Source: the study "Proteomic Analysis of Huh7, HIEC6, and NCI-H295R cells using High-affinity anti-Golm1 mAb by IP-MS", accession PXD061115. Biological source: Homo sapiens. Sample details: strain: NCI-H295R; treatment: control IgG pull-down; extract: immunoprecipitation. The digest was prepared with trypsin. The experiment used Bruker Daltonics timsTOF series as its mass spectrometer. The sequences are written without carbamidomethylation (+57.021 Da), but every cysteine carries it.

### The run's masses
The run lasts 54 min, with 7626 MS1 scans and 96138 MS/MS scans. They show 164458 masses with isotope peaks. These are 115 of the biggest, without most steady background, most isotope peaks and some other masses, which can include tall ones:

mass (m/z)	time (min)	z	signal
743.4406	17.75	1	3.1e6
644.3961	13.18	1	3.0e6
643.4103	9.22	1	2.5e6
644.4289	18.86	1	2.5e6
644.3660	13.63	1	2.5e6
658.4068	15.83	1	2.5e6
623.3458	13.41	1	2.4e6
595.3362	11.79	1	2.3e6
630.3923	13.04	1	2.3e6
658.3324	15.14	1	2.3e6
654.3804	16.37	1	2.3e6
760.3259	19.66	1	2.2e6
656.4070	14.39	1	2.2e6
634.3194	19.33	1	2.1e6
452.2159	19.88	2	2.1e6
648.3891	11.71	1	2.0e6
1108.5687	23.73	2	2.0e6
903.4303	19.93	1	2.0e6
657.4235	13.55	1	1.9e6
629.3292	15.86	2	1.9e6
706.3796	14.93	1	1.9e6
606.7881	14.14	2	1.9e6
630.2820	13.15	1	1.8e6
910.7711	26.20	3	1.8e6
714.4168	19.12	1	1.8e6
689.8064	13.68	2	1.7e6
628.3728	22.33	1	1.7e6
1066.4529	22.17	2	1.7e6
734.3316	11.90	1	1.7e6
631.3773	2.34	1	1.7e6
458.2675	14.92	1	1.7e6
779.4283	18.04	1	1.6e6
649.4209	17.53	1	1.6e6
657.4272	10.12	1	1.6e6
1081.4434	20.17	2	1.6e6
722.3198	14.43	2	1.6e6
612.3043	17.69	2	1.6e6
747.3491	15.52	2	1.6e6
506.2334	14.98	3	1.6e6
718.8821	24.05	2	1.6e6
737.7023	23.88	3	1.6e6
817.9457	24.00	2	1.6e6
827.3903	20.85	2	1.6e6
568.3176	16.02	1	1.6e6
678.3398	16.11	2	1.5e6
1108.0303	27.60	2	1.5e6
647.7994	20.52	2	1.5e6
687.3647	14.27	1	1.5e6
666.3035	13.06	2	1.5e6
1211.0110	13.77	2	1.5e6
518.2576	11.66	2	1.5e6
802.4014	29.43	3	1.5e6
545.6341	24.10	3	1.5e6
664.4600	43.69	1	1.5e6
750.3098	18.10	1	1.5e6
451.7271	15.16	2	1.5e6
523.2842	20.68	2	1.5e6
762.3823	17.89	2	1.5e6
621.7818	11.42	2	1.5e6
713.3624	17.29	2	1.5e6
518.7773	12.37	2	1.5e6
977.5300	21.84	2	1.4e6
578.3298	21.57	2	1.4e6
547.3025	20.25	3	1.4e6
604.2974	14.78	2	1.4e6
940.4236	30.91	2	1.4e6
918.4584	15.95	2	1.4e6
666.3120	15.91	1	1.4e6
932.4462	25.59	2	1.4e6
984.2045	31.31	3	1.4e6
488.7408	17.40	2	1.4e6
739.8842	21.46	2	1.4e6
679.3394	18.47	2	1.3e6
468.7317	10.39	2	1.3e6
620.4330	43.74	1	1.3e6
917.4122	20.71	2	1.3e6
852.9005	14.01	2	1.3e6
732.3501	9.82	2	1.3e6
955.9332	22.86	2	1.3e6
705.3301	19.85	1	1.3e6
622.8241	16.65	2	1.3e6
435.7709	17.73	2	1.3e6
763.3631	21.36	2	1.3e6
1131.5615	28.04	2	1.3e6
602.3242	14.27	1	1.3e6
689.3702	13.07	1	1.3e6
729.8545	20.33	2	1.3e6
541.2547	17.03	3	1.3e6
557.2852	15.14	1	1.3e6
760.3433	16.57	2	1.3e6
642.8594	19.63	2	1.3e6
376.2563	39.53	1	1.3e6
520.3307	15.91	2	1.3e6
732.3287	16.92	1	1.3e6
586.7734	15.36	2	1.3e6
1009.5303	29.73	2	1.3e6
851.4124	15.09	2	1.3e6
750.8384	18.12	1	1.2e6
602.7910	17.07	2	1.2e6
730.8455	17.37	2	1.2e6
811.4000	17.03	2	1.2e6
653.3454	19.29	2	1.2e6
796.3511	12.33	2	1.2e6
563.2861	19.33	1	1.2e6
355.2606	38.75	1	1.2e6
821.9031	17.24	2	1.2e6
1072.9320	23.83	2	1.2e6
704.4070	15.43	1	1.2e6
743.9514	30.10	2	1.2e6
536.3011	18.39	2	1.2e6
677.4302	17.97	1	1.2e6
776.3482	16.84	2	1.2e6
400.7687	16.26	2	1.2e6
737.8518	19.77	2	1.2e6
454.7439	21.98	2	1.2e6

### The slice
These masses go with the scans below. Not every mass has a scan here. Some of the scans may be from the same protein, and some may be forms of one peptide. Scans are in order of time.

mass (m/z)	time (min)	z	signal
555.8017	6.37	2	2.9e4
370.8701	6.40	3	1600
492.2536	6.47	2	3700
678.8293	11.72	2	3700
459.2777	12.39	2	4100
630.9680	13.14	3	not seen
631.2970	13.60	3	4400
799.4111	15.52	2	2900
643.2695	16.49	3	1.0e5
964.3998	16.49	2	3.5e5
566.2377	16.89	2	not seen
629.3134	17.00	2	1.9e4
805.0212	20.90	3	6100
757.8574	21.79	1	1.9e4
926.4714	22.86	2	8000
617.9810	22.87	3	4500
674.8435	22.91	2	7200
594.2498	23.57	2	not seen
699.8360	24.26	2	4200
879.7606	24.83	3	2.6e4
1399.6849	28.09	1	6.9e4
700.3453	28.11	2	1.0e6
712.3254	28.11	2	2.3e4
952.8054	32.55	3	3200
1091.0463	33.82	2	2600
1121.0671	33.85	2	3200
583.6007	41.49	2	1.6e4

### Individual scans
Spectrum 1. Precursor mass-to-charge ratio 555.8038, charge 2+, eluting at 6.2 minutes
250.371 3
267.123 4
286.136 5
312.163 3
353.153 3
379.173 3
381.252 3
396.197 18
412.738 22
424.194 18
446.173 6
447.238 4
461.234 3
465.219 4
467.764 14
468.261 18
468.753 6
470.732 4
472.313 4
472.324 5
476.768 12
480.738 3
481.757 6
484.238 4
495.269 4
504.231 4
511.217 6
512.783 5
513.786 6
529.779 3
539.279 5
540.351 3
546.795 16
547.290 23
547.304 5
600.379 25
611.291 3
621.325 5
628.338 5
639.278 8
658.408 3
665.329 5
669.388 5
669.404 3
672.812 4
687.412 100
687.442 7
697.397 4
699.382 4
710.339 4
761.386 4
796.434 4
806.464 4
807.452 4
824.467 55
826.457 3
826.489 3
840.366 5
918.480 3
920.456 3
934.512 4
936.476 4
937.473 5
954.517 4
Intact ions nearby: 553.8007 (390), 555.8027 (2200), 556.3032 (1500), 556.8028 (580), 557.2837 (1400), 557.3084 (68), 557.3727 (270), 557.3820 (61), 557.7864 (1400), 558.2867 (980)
Possible identities:
1. SAQHSQALLR 99%
Source protein: Kelch-like protein 22 (KLHL22, Q53GT1)
Fragment matches: 353.153: internal-QHS, 396.197: a4, 412.738: y7^2, 424.194: b4, 467.764: y8-18^2, 468.261: y8-17^2, 468.753: b9^2, 472.324: y4, 476.768: y8^2, 511.217: b5, 546.795: precursor-18^2, 547.290: precursor-17^2, 600.379: y5, 611.291: a6, 639.278: b6, 669.404: y6-18, 687.412: y6, 806.464: y7-18, 807.452: y7-17, 824.467: y7, 918.480: b9-18, 934.512: y8-18, 936.476: b9

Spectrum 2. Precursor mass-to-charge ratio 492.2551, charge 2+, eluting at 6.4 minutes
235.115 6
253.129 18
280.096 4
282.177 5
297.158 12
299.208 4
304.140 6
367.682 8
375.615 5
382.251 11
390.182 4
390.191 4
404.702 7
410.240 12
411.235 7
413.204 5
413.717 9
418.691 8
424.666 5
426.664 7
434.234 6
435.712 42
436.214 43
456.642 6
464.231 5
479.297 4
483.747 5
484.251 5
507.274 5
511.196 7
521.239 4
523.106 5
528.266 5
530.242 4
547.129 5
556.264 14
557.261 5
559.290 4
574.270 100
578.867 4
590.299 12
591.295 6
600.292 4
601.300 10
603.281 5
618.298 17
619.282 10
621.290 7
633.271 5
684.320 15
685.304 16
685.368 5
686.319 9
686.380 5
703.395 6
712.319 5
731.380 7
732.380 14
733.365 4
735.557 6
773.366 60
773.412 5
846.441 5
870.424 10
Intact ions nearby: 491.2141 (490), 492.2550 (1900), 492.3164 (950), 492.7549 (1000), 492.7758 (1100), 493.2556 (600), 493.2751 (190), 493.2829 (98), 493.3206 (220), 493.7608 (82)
Possible identities:
1. LPAQPSHPH 99%
Source protein: Kelch-like protein 22 (KLHL22, Q53GT1)
Fragment matches: 253.129: y2, 282.177: b3, 390.191: y3, 410.240: b4, 435.712: y8^2, 436.214: y8^2 iso1, 483.747: precursor-17^2, 484.251: precursor-17^2 iso1, 556.264: y5-18, 574.270: y5, 618.298: internal-PAQPSH, 684.320: y6-18, 685.304: y6-17, 731.380: b7, 773.366: y7, 870.424: y8

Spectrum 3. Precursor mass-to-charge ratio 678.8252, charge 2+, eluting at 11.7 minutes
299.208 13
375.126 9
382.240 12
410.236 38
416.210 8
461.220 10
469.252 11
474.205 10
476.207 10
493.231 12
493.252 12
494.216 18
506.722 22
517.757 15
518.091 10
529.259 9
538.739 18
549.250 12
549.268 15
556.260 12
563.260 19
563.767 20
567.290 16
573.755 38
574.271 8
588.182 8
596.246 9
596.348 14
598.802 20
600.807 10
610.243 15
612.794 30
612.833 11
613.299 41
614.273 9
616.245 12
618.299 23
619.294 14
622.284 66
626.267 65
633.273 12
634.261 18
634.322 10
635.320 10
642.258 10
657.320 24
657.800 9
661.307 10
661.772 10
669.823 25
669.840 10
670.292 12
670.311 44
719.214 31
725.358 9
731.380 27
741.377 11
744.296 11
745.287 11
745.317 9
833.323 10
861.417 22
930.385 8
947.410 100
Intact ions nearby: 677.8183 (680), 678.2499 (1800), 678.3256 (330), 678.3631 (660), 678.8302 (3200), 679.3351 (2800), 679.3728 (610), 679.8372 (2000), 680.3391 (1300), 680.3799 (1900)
Compared with scan 2, this peptide measures about 373.14 Da heavier. Recurring here: scan 2's b4 and b7. Moved by the same mass, divided by the ion's charge: scan 2's y2 to 626.267 (y5 here), y5 to 947.410 (y8 here), y8^2 to 622.284 (y11^2 here).
Possible identities:
1. LPAQPSHPHCVN 99%
Source protein: Kelch-like protein 22 (KLHL22, Q53GT1)
Fragment matches: 375.126: y3-17, 382.240: a4, 410.236: b4, 474.205: y8^2, 494.216: internal-PHCV, 556.260: internal-PSHPH, 563.260: b10^2, 563.767: b10^2 iso1, 573.755: y10^2, 612.794: b11^2, 613.299: b11^2 iso1, 618.299: internal-PAQPSH, 622.284: y11^2, 626.267: y5, 669.823: precursor-18^2, 670.311: precursor-17^2, 731.380: b7, 833.323: y7-17, 930.385: y8-17, 947.410: y8

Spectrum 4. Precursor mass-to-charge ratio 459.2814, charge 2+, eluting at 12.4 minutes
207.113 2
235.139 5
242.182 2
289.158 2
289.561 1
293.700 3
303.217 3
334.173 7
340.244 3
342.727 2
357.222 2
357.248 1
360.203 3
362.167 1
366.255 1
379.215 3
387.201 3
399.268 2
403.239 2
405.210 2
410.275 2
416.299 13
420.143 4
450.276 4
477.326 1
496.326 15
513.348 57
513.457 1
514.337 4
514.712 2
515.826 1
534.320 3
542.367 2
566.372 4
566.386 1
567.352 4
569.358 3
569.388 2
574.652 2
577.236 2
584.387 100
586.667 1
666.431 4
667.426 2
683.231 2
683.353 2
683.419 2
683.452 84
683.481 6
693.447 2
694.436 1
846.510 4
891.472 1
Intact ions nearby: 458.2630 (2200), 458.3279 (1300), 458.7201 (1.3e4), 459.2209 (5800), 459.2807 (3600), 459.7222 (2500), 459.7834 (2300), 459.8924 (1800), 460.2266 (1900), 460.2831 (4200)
Possible identities:
1. AYVAPLKR 99%
Source protein: Kelch-like protein 22 (KLHL22, Q53GT1)
Fragment matches: 207.113: a2, 303.217: y2, 334.173: b3, 387.201: b4-18, 399.268: y3-17, 405.210: b4, 410.275: internal-APLK, 416.299: y3, 450.276: precursor-18^2, 496.326: y4-17, 513.348: y4, 567.352: y5-17, 584.387: y5, 666.431: y6-17, 683.452: y6, 846.510: y7

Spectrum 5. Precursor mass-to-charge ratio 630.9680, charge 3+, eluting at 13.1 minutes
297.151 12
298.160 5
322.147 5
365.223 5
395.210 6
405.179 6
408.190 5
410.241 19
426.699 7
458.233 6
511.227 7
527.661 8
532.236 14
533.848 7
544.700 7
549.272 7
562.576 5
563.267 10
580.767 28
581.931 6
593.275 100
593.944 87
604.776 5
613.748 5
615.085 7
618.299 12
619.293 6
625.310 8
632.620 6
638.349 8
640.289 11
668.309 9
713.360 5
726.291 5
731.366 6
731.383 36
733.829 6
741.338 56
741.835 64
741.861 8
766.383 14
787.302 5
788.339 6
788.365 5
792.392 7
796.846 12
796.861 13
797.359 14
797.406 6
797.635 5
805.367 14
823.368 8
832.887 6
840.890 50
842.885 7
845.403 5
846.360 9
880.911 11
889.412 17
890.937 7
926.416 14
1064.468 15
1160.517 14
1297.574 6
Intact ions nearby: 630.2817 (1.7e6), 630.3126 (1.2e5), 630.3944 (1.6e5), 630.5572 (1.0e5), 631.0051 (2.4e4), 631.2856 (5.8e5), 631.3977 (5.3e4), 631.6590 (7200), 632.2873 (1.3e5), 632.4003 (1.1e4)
Relative to scan 3, the neutral mass is about 534.25 Da heavier. Recurring here: that scan's b4, b7 and b10^2. Moved by the same mass, divided by the ion's charge: that scan's y5 to 1160.517 (y9 here), y8^2 to 741.338 (y12^2 here), y10^2 to 840.890 (y14^2 here), y11^2 to 889.412 (y15^2 here).
Possible identities:
1. LPAQPSHPHCVNNTYR 99%
Source protein: Kelch-like protein 22 (KLHL22, Q53GT1)
Fragment matches: 410.241: b4, 532.236: y8^2, 563.267: b10^2, 580.767: y9^2, 593.275: y15^3, 618.299: internal-PAQPSH, 640.289: y10-18^2, 731.383: b7, 741.338: y12^2, 741.835: y12^2 iso1, 766.383: y6, 796.861: y13-17^2, 797.359: y13-17^2 iso1, 805.367: y13^2, 840.890: y14^2, 880.911: y15-17^2, 889.412: y15^2, 926.416: y7, 1160.517: y9, 1297.574: y10

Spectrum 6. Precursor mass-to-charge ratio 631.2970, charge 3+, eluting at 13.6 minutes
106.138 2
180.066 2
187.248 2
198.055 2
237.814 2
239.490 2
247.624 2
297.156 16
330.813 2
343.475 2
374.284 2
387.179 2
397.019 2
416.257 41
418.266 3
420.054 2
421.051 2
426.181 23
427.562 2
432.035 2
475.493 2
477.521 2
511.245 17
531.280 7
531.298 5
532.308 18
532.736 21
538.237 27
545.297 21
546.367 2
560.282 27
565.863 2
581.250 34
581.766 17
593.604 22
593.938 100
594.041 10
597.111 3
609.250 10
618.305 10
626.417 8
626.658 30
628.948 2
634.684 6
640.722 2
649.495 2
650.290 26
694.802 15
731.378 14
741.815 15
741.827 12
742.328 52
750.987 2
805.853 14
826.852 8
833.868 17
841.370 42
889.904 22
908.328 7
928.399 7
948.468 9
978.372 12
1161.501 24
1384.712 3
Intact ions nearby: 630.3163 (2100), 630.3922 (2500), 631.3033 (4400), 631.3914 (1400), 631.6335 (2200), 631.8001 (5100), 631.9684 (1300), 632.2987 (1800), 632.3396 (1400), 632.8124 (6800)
Possible identities:
1. LPAQPSHPHCVNN[+0.9840]TYR 30%
2. LPAQPSHPHCVN[+0.9840]NTYR 25%
Too few site-determining ions to place the modification firmly.
Source protein: Kelch-like protein 22 (KLHL22, Q53GT1), if the peptide is right
Fragment matches (best match): 532.736: y8^2, 581.250: y9^2, 593.604: y15^3, 650.290: y5-18, 731.378: b7, 741.827: y12^2, 805.853: y13^2, 841.370: y14^2, 889.904: y15^2, 948.468: b9-17, 1161.501: y9

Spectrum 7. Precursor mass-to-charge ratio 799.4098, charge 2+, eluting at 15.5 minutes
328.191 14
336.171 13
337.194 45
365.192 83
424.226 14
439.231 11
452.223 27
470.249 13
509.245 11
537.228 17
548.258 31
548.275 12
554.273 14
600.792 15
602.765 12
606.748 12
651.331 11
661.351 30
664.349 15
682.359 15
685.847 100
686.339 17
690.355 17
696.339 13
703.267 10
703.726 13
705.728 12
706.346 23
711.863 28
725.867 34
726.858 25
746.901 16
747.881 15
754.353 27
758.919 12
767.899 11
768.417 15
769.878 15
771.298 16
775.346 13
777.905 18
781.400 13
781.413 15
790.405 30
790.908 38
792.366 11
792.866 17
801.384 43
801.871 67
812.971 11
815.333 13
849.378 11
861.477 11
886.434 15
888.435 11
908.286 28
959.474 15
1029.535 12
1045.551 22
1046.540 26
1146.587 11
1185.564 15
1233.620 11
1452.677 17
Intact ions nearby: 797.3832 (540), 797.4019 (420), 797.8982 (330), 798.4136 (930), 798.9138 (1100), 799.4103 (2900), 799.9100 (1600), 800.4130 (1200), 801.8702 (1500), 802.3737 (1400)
Possible identities:
1. GGIHSTPSTVLSDQAK 90%
Source protein: Kelch-like protein 22 (KLHL22, Q53GT1)
Fragment matches: 365.192: b4, 424.226: a5, 439.231: internal-IHST, 452.223: b5, 661.351: y6, 685.847: y13^2, 790.405: precursor-18^2, 790.908: precursor-17^2, 861.477: y8, 1045.551: y10, 1146.587: y11, 1233.620: y12

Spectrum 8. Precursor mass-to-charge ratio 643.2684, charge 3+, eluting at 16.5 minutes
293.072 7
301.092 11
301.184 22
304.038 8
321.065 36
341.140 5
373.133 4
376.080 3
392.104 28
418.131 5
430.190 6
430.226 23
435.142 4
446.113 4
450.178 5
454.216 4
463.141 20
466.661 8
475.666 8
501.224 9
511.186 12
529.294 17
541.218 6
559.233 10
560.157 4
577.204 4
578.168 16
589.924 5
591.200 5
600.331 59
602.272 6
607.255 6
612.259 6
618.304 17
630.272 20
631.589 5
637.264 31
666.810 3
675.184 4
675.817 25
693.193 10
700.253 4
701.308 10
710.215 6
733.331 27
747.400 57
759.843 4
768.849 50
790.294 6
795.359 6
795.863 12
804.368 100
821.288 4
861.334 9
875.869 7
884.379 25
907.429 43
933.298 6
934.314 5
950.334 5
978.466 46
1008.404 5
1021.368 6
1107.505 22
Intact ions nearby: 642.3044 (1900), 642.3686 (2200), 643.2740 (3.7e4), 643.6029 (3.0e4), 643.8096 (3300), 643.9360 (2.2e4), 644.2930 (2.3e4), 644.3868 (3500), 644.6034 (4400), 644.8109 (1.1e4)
Possible identities:
1. CCAADDKEACFAVEGPK 99%
Source protein: Albumin (ALB, P02769, Bos taurus), a common contaminant
Fragment matches: 293.072: a2, 301.184: y3, 321.065: b2, 373.133: internal-AADD, 392.104: b3, 430.190: internal-ADDK, 430.226: y4, 435.142: a4, 450.178: internal-ACFA, 454.216: y8^2, 463.141: b4, 466.661: b8-18^2, 475.666: b8^2, 511.186: b9^2, 529.294: y5, 560.157: b5-18, 578.168: b5, 589.924: y16^3, 591.200: b10^2, 600.331: y6, 618.304: y11^2, 637.264: precursor-18^3, 666.810: y12-18^2, 675.184: b6-18, 675.817: y12^2, 693.193: b6, 700.253: b12^2, 733.331: y13^2, 747.400: y7, 759.843: y14-18^2, 768.849: y14^2, 795.359: y15-18^2, 804.368: y15^2, 821.288: b7, 875.869: y16-17^2, 884.379: y16^2, 907.429: y8, 933.298: b8-17, 950.334: b8, 978.466: y9, 1021.368: b9, 1107.505: y10

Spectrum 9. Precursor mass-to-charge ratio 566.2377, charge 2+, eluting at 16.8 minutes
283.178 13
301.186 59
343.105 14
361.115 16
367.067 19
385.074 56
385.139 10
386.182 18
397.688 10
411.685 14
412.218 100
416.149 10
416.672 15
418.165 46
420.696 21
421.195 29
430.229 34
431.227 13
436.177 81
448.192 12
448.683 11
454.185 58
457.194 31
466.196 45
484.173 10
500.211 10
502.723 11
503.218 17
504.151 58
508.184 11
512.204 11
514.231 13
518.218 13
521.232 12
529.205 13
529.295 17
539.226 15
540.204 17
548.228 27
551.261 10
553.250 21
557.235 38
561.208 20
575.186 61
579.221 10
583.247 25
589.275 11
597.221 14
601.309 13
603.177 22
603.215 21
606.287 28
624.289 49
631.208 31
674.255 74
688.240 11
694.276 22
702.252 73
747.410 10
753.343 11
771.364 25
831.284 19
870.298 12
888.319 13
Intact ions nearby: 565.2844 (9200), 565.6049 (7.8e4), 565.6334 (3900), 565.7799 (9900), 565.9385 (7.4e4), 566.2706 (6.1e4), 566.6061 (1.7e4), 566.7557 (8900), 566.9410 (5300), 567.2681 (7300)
Possible identities:
1. EACFAVEGPK with an aluminium ion in place of three protons (+23.958 Da) (unlocalised) 90%
Source protein: Albumin (ALB, P02769, Bos taurus), a common contaminant
Fragment matches: 301.186: y3, 343.105: b3-18, 361.115: b3, 386.182: y7^2, 436.177: y4-18, 454.185: y4, 457.194: y8-18^2, 466.196: y8^2, 508.184: b4, 553.250: y5, 557.235: precursor-18^2, 561.208: b5-18, 579.221: b5, 606.287: y6-18, 624.289: y6, 753.343: y7-18, 771.364: y7, 831.284: b7, 870.298: b8-18, 888.319: b8

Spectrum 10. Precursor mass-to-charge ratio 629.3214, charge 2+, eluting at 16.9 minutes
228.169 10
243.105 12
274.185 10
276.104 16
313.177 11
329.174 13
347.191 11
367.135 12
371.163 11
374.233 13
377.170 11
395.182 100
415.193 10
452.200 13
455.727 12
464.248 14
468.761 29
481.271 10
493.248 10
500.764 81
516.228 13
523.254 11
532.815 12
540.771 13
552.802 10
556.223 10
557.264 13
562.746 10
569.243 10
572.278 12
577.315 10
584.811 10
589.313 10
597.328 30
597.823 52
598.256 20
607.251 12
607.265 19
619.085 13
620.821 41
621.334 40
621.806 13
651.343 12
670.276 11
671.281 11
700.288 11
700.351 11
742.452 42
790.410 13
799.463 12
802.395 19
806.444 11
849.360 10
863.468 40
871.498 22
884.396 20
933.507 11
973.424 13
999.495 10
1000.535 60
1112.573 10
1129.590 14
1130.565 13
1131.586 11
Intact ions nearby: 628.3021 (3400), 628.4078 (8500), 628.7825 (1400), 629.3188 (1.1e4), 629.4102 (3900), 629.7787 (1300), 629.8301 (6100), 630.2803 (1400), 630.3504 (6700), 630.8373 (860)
Possible identities:
1. AWHGM[+15.9949]ATLLNK 99%
Source protein: Kelch-like protein 22 (KLHL22, Q53GT1)
Fragment matches: 374.233: y3, 377.170: b3-18, 395.182: b3, 452.200: b4, 500.764: y9^2, 584.811: y10-18^2, 597.328: precursor-64^2, 620.821: precursor-17^2, 670.276: b6, 799.463: y8-64, 806.444: y7, 863.468: y8, 884.396: b8, 1000.535: y9
Probably mixed in: KEEELQAALAR/2 at m/z 629.34, with 516.228: b4, 742.452: y7, 871.498: y8, 1129.590: y10

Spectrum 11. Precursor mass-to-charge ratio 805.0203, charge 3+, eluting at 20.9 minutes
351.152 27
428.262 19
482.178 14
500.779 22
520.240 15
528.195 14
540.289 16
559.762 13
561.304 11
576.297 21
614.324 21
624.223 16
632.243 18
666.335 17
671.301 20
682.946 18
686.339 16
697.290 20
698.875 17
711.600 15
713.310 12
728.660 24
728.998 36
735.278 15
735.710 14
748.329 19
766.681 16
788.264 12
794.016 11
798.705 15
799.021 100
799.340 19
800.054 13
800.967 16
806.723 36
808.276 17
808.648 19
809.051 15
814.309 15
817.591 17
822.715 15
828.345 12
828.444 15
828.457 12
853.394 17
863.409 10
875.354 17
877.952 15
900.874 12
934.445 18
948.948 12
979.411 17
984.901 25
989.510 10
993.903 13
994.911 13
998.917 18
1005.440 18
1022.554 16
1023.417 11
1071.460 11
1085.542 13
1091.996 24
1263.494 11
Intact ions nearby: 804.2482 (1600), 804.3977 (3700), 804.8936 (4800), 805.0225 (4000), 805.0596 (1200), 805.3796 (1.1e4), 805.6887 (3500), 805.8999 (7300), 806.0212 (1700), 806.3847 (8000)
Possible identities:
1. ETHCYDPGSNTWHTLADGPVR 90%
Source protein: Kelch-like protein 22 (KLHL22, Q53GT1)
Fragment matches: 428.262: y4, 528.195: b4, 576.297: y10^2, 614.324: y6, 788.264: b6-18, 799.021: precursor-18^3, 799.340: precursor-17^3, 828.457: y8, 853.394: y16-17^2, 934.445: y17-18^2, 984.901: b17-17^2, 1091.996: y19^2

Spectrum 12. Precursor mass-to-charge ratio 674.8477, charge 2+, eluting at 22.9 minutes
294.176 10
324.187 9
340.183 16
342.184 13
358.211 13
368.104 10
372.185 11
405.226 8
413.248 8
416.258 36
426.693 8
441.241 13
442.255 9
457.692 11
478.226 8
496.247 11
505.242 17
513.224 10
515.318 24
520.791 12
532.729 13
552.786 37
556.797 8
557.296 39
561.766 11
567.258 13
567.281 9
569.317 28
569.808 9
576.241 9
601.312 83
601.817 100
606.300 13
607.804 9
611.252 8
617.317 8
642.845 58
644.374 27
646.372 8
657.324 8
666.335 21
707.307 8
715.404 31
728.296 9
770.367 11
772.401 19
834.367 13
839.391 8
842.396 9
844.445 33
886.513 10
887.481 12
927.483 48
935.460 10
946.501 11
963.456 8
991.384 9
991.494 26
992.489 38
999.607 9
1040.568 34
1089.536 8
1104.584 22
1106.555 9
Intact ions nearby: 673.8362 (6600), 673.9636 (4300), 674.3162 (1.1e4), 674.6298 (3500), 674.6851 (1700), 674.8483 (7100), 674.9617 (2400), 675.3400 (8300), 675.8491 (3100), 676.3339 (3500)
Possible identities:
1. FPLM[+15.9949]EAEVLQR 99%
Source protein: Kelch-like protein 22 (KLHL22, Q53GT1)
Fragment matches: 358.211: b3, 416.258: y3, 496.247: y8^2, 505.242: b4, 515.318: y4, 520.791: y9-64^2, 552.786: y9^2, 569.317: y10-64^2, 601.312: y10^2, 601.817: y10^2 iso1, 642.845: precursor-64^2, 644.374: y5, 666.335: precursor-17^2, 715.404: y6, 770.367: b7-64, 834.367: b7, 844.445: y7, 927.483: y8-64, 991.494: y8, 1040.568: y9-64, 1104.584: y9

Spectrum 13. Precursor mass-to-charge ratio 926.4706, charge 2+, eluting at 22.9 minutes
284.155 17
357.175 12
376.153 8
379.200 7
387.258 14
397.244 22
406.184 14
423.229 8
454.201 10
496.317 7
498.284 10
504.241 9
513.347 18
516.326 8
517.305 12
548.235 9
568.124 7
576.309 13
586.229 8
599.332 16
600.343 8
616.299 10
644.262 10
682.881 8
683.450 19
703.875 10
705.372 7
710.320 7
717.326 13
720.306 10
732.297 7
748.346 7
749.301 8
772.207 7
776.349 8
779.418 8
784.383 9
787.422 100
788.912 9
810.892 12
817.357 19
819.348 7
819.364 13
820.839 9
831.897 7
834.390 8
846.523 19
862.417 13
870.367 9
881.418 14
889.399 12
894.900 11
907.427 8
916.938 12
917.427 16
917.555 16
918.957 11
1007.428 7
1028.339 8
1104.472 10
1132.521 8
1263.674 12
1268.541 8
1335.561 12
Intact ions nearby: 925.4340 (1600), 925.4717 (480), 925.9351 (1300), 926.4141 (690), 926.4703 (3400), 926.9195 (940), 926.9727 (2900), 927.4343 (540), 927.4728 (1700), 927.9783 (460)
Against scan 4, this peptide measures about 934.38 Da heavier. Shared peaks include that scan's y4, y6 and y7. Moved by the same mass: scan 4's b3 to 1268.541 (b11 here).
Possible identities:
1. YDPATNSWAYVAPLKR 99%
Source protein: Kelch-like protein 22 (KLHL22, Q53GT1)
Fragment matches: 376.153: b3, 496.317: y4-17, 513.347: y4, 548.235: b5, 644.262: b6-18, 683.450: y6, 732.297: b7-17, 749.301: b7, 787.422: y14^2, 846.523: y7, 917.555: y8, 1268.541: b11

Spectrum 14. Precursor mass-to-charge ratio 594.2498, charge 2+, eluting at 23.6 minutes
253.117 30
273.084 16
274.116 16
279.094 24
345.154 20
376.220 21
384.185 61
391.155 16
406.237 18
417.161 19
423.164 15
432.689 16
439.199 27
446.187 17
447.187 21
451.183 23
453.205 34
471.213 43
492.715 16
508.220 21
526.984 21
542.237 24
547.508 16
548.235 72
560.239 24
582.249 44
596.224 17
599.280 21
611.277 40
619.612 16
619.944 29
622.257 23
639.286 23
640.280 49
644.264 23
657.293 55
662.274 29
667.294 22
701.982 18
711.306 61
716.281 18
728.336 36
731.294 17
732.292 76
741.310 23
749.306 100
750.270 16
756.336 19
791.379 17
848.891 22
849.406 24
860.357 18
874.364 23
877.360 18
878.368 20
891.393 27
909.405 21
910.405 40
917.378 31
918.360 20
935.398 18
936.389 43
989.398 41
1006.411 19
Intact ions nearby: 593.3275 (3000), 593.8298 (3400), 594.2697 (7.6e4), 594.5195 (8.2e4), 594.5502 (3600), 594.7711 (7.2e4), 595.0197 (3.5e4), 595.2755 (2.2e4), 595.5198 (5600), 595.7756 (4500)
Relative to scan 13, the neutral mass is about 664.44 Da lighter. The peaks in common include scan 13's b5 and b7. Moved by the same mass: that scan's y8 to 253.117 (y2 here).
Possible identities:
1. YDPATNSWAY 99%
Source protein: Kelch-like protein 22 (KLHL22, Q53GT1)
Fragment matches: 253.117: y2, 279.094: b2, 345.154: internal-SWA, 384.185: internal-PATN, 439.199: y3, 447.187: b4, 508.220: y4-18, 548.235: b5, 622.257: y5-18, 640.280: y5, 644.264: b6-18, 657.293: internal-PATNSW, 662.274: b6, 731.294: b7-18, 732.292: b7-17, 741.310: y6, 749.306: b7, 891.393: y8-18, 909.405: y8, 917.378: b8-18, 918.360: b8-17, 935.398: b8, 989.398: b9-17, 1006.411: b9

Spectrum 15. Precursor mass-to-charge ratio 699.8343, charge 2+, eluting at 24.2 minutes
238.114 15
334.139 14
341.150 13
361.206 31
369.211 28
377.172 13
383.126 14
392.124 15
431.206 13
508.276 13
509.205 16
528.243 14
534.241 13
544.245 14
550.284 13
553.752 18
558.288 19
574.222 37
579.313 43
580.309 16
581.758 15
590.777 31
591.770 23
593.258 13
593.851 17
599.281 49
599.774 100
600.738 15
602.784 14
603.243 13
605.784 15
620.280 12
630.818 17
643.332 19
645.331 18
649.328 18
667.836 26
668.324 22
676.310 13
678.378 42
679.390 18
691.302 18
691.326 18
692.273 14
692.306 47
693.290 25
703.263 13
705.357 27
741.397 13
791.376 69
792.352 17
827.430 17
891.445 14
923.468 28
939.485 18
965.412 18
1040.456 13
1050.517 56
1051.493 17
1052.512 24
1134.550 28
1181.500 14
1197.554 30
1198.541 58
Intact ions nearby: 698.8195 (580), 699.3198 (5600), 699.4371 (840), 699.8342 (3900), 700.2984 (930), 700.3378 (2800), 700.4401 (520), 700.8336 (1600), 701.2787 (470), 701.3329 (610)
Possible identities:
1. TVM[+15.9949]EN[-17.0265]FVAFVDK 50%
Source protein: Albumin (ALB, P02769, Bos taurus), a common contaminant, if the peptide is right
Fragment matches: 361.206: y3, 508.276: y4, 574.222: b5, 579.313: y5, 590.777: y10-18^2, 599.774: y10^2, 667.836: precursor-64^2, 678.378: y6, 691.326: precursor-17^2, 1051.493: y9, 1134.550: y10-64, 1181.500: y10-17, 1198.541: y10

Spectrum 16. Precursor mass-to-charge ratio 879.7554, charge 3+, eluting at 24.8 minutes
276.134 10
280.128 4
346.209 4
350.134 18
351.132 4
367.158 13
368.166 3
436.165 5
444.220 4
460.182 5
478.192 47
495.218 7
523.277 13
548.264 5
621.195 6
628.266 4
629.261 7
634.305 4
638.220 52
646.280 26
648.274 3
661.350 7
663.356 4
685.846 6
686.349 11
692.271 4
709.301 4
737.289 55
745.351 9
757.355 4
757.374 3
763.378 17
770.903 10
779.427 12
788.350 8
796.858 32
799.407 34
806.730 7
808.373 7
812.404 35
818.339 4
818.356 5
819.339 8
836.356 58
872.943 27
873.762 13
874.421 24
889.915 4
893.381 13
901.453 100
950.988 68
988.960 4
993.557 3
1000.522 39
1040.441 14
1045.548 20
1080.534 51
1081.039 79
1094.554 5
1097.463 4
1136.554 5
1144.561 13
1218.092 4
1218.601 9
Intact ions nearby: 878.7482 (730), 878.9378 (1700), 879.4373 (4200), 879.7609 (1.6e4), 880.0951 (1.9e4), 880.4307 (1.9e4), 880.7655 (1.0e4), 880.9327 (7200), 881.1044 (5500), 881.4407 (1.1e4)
Compared with scan 7, the neutral mass is about 1039.44 Da heavier. Recurring here: that scan's y6, y10 and y13^2.
Possible identities:
1. SDFQCVVGFGGIHSTPSTVLSDQAK 99%
Source protein: Kelch-like protein 22 (KLHL22, Q53GT1)
Fragment matches: 276.134: internal-FQ, 346.209: y3, 350.134: b3, 436.165: internal-FQC, 460.182: b4-18, 478.192: b4, 523.277: y10^2, 548.264: y5, 621.195: b5-17, 638.220: b5, 661.350: y6, 685.846: y13^2, 737.289: b6, 763.378: y22^3, 770.903: y15^2, 788.350: b15-17^2, 796.858: b15^2, 799.407: y16^2, 812.404: y23^3, 818.356: b7-18, 819.339: b7-17, 836.356: b7, 872.943: y17^2, 873.762: precursor-18^3, 893.381: b8, 901.453: y18^2, 950.988: y19^2, 988.960: b19^2, 1000.522: y20^2, 1040.441: b9, 1045.548: y10, 1080.534: y21^2, 1081.039: y21^2 iso1, 1097.463: b10, 1144.561: y22^2, 1218.092: y23^2, 1218.601: y23^2 iso1

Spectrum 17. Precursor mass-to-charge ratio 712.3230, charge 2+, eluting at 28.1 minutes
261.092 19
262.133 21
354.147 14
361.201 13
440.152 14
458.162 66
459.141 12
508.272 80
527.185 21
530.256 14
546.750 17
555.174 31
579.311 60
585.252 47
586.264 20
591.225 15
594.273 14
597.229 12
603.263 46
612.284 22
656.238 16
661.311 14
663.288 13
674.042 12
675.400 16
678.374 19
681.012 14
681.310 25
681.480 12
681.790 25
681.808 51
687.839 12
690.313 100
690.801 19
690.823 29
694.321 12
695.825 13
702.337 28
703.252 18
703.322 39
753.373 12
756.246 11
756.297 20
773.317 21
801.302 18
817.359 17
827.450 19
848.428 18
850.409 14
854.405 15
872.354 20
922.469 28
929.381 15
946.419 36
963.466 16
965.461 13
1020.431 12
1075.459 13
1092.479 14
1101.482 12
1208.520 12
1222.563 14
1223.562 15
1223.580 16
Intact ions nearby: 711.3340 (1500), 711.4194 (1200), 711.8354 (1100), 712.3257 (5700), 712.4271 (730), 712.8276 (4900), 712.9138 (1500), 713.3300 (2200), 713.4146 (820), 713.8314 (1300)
Possible identities: unidentified

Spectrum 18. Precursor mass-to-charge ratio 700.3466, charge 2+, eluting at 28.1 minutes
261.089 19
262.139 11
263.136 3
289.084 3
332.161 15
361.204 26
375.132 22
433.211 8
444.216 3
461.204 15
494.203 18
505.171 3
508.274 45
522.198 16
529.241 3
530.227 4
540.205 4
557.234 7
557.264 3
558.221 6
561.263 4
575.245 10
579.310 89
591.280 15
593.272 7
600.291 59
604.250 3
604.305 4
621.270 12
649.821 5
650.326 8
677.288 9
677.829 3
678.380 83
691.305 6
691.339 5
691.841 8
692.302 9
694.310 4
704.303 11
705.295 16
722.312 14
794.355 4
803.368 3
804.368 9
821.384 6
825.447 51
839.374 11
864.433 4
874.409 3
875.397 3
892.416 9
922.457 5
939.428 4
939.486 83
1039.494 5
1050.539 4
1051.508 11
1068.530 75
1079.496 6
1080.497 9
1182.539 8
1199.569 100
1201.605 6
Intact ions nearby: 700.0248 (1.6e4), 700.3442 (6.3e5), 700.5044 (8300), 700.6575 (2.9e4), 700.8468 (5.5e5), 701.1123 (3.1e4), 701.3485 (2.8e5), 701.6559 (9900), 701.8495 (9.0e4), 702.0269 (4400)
Possible identities:
1. TVMENFVAFVDK 99%
Source protein: Albumin (ALB, P02769, Bos taurus), a common contaminant
Fragment matches: 261.089: internal-ME, 262.139: y2, 332.161: b3, 361.204: y3, 375.132: internal-MEN, 433.211: a4, 461.204: b4, 508.274: y4, 522.198: internal-MENF, 557.234: b5-18, 558.221: b5-17, 575.245: b5, 579.310: y5, 591.280: y10-18^2, 600.291: y10^2, 649.821: y11^2, 650.326: y11^2 iso1, 678.380: y6, 691.339: precursor-18^2, 691.841: precursor-17^2, 704.303: b6-18, 705.295: b6-17, 722.312: b6, 803.368: b7-18, 821.384: b7, 825.447: y7, 874.409: b8-18, 875.397: b8-17, 892.416: b8, 922.457: y8-17, 939.486: y8, 1039.494: b9, 1051.508: y9-17, 1068.530: y9, 1182.539: y10-17, 1199.569: y10

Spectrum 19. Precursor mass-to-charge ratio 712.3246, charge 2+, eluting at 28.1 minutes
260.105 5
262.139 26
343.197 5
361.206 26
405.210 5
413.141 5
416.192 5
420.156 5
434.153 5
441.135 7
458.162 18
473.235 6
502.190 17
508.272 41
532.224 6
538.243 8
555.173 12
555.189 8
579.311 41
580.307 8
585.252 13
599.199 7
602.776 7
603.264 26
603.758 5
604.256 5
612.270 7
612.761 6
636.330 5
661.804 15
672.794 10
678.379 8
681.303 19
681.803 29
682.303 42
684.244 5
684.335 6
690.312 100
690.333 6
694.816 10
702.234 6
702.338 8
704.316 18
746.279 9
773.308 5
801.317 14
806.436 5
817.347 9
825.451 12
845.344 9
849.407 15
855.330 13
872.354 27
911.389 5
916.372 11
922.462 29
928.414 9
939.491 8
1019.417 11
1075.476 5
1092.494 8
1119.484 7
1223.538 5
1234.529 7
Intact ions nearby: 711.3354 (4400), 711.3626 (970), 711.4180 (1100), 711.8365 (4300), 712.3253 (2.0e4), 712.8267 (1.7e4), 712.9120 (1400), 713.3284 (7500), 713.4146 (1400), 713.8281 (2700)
Compared with scan 18, this peptide measures about 23.96 Da heavier. Shared peaks include that scan's y2, y3, y4, y5, y6, y7 and y8. Shifted by that mass: scan 18's b5 to 599.199, b6 to 746.279, b7 to 845.344, b8 to 916.372, y9 to 1092.494.
Possible identities:
1. TVMENFVAFVDK with an aluminium ion in place of three protons (+23.958 Da) (unlocalised) 90%
Source protein: Albumin (ALB, P02769, Bos taurus), a common contaminant
Fragment matches: 262.139: y2, 343.197: y3-18, 361.206: y3, 508.272: y4, 538.243: y9-17^2, 579.311: y5, 599.199: b5, 603.264: y10-18^2, 603.758: y10-17^2, 604.256: y10-17^2 iso1, 612.270: y10^2, 661.804: y11^2, 678.379: y6, 746.279: b6, 817.347: a7, 825.451: y7, 845.344: b7, 916.372: b8, 922.462: y8-17, 939.491: y8, 1075.476: y9-17, 1092.494: y9, 1223.538: y10

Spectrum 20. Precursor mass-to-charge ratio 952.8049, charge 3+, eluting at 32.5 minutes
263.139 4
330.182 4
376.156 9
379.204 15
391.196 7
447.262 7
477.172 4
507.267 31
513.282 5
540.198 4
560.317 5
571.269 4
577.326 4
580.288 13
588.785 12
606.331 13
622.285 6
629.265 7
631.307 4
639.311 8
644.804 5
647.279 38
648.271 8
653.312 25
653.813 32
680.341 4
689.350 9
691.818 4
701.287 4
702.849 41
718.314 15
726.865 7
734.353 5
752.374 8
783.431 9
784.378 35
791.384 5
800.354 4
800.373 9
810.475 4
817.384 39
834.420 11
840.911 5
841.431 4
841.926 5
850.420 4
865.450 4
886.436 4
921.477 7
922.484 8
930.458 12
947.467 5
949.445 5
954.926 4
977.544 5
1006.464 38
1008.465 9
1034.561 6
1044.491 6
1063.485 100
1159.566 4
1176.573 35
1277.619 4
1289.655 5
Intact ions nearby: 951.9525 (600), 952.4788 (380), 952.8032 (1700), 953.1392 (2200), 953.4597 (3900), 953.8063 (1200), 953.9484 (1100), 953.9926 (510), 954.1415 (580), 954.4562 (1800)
Possible identities:
1. M[+15.9949]SNQGIAVLNNFVYLIGGDNNVQGFR 99%
Source protein: Kelch-like protein 22 (KLHL22, Q53GT1)
Fragment matches: 263.139: internal-VY, 379.204: y3, 477.172: b4, 507.267: y4, 580.288: y11-17^2, 588.785: y11^2, 606.331: y5, 629.265: b6-18, 647.279: b6, 701.287: b7-17, 718.314: b7, 726.865: y13^2, 800.354: b8-17, 817.384: b8, 834.420: y7, 840.911: y15-18^2, 841.431: y15-17^2, 841.926: y15-17^2 iso1, 930.458: b9, 949.445: y8, 1006.464: y9, 1044.491: b10, 1063.485: y10, 1159.566: y11-17, 1176.573: y11, 1289.655: y12

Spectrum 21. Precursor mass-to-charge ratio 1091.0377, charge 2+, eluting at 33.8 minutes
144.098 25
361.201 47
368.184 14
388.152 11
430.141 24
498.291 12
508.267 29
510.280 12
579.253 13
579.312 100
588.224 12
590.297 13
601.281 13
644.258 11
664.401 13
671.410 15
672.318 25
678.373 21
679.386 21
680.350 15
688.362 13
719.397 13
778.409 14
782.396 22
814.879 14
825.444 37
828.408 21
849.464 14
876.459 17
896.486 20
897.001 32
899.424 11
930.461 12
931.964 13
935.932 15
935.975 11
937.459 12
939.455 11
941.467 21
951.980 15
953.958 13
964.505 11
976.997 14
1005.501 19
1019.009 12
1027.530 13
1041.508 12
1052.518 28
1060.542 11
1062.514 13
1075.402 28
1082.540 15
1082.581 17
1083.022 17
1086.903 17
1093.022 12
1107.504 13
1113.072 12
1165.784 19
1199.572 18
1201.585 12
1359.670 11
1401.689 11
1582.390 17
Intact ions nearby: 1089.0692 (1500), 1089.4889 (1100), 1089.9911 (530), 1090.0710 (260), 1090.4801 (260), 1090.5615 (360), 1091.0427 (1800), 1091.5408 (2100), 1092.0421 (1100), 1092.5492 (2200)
Possible identities: not identified

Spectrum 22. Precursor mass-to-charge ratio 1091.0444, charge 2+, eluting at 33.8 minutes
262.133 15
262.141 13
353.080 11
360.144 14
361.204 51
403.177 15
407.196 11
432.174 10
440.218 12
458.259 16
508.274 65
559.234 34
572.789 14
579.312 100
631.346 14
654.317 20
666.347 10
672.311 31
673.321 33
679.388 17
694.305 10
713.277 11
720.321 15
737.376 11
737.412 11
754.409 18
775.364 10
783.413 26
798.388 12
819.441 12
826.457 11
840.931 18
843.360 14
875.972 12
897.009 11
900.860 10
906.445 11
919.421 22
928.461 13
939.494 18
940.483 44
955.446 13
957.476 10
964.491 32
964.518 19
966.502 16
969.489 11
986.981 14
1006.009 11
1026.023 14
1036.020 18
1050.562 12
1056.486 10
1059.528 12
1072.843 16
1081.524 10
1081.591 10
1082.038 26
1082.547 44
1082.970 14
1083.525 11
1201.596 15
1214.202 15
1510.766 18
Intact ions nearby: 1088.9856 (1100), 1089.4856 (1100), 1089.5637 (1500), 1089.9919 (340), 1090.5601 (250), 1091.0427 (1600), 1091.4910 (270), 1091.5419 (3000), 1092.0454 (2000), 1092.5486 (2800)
Against scan 18, this peptide measures about 781.40 Da heavier. Recurring here: that scan's y2, y3, y4, y5 and y8.
Possible identities:
1. ATEEQLKT[-18.0106]VMENFVAFVDK 70%
2. ATEEQLKTVME[-18.0106]NFVAFVDK 10%
Too few site-determining ions to place the modification firmly.
Source protein: Albumin (ALB, P02769, Bos taurus), a common contaminant
Fragment matches (best match): 262.141: y2, 361.204: y3, 508.274: y4, 559.234: b5, 579.312: y5, 654.317: b6-18, 672.311: b6, 875.972: y15^2, 939.494: y8, 940.483: y16^2, 964.518: b9-18, 1082.038: precursor-18^2, 1082.547: precursor-17^2

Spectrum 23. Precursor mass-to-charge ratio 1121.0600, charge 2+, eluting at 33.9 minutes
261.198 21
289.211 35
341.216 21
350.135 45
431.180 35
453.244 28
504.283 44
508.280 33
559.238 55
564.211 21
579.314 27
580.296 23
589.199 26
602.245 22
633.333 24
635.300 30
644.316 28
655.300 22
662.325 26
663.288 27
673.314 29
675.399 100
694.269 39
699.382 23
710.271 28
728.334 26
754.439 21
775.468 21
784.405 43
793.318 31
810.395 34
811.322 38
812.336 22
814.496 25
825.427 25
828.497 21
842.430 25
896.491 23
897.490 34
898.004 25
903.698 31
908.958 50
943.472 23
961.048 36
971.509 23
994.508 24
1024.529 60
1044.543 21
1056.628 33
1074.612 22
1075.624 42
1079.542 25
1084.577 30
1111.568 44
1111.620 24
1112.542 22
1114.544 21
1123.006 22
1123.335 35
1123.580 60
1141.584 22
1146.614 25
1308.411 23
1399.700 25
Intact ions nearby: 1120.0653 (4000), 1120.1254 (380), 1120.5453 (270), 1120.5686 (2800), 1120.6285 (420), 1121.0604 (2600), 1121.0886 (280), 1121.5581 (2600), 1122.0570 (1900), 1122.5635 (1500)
Possible identities:
1. ATEEQLK[+42.0106]TVMENFVAFVDK 70%
Source protein: Albumin (ALB, P02769, Bos taurus), a common contaminant, if the peptide is right
Fragment matches: 431.180: b4, 508.280: y4, 559.238: b5, 579.314: y5, 655.300: b6-17, 842.430: b7, 943.472: b8, 1024.529: b9-18, 1112.542: precursor-17^2, 1399.700: y12

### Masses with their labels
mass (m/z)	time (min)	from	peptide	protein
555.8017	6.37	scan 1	SAQHSQALLR	KLHL22
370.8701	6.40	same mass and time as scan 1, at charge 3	SAQHSQALLR	KLHL22
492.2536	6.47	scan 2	LPAQPSHPH	KLHL22
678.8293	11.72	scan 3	LPAQPSHPHCVN	KLHL22
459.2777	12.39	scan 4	AYVAPLKR	KLHL22
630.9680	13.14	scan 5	LPAQPSHPHCVNNTYR	KLHL22
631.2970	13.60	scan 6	LPAQPSHPHCVNN[+0.9840]TYR (only a guess)	KLHL22, if the peptide is right
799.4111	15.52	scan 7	GGIHSTPSTVLSDQAK	KLHL22
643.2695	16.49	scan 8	CCAADDKEACFAVEGPK	ALB of Bos taurus, a contaminant
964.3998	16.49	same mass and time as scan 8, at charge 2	CCAADDKEACFAVEGPK	ALB of Bos taurus, a contaminant
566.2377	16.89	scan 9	EACFAVEGPK plus an aluminium ion in place of three protons (+23.958 Da), site not determined	ALB of Bos taurus, a contaminant
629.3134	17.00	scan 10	AWHGM[+15.9949]ATLLNK	KLHL22
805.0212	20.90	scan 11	ETHCYDPGSNTWHTLADGPVR	KLHL22
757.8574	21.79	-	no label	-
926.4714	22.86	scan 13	YDPATNSWAYVAPLKR	KLHL22
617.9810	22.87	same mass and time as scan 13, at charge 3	YDPATNSWAYVAPLKR	KLHL22
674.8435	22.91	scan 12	FPLM[+15.9949]EAEVLQR	KLHL22
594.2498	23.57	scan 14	YDPATNSWAY	KLHL22
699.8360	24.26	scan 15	TVM[+15.9949]EN[-17.0265]FVAFVDK (uncertain)	ALB of Bos taurus, a contaminant, if the peptide is right
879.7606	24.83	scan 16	SDFQCVVGFGGIHSTPSTVLSDQAK	KLHL22
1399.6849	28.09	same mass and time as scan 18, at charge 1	TVMENFVAFVDK	ALB of Bos taurus, a contaminant
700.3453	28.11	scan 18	TVMENFVAFVDK	ALB of Bos taurus, a contaminant
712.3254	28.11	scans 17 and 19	TVMENFVAFVDK + an aluminium ion in place of three protons (+23.958 Da) (site open)	ALB of Bos taurus, a contaminant
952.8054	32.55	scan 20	M[+15.9949]SNQGIAVLNNFVYLIGGDNNVQGFR	KLHL22
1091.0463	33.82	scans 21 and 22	ATEEQLKT[-18.0106]VMENFVAFVDK (site uncertain)	ALB of Bos taurus, a contaminant
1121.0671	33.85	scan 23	ATEEQLK[+42.0106]TVMENFVAFVDK (uncertain)	ALB of Bos taurus, a contaminant, if the peptide is right
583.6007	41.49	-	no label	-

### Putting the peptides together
- Scans 1, 2, 3, 4, 5, 7, 10, 11, 12, 13, 14, 16 and 20: 13 peptides of Kelch-like protein 22 (KLHL22, Q53GT1). These scans cover residues 13-38, 246-256, 295-319, 339-364, 419-434, 462-482 and 484-494 of its 634 residues. Scan 6 may belong here too.
- Scans 8, 9, 18, 19 and 22: 4 peptides of Albumin (ALB, P02769, Bos taurus), a common contaminant. These scans cover residues 562-597 of its 607 residues. Scans 15 and 23 may belong here too.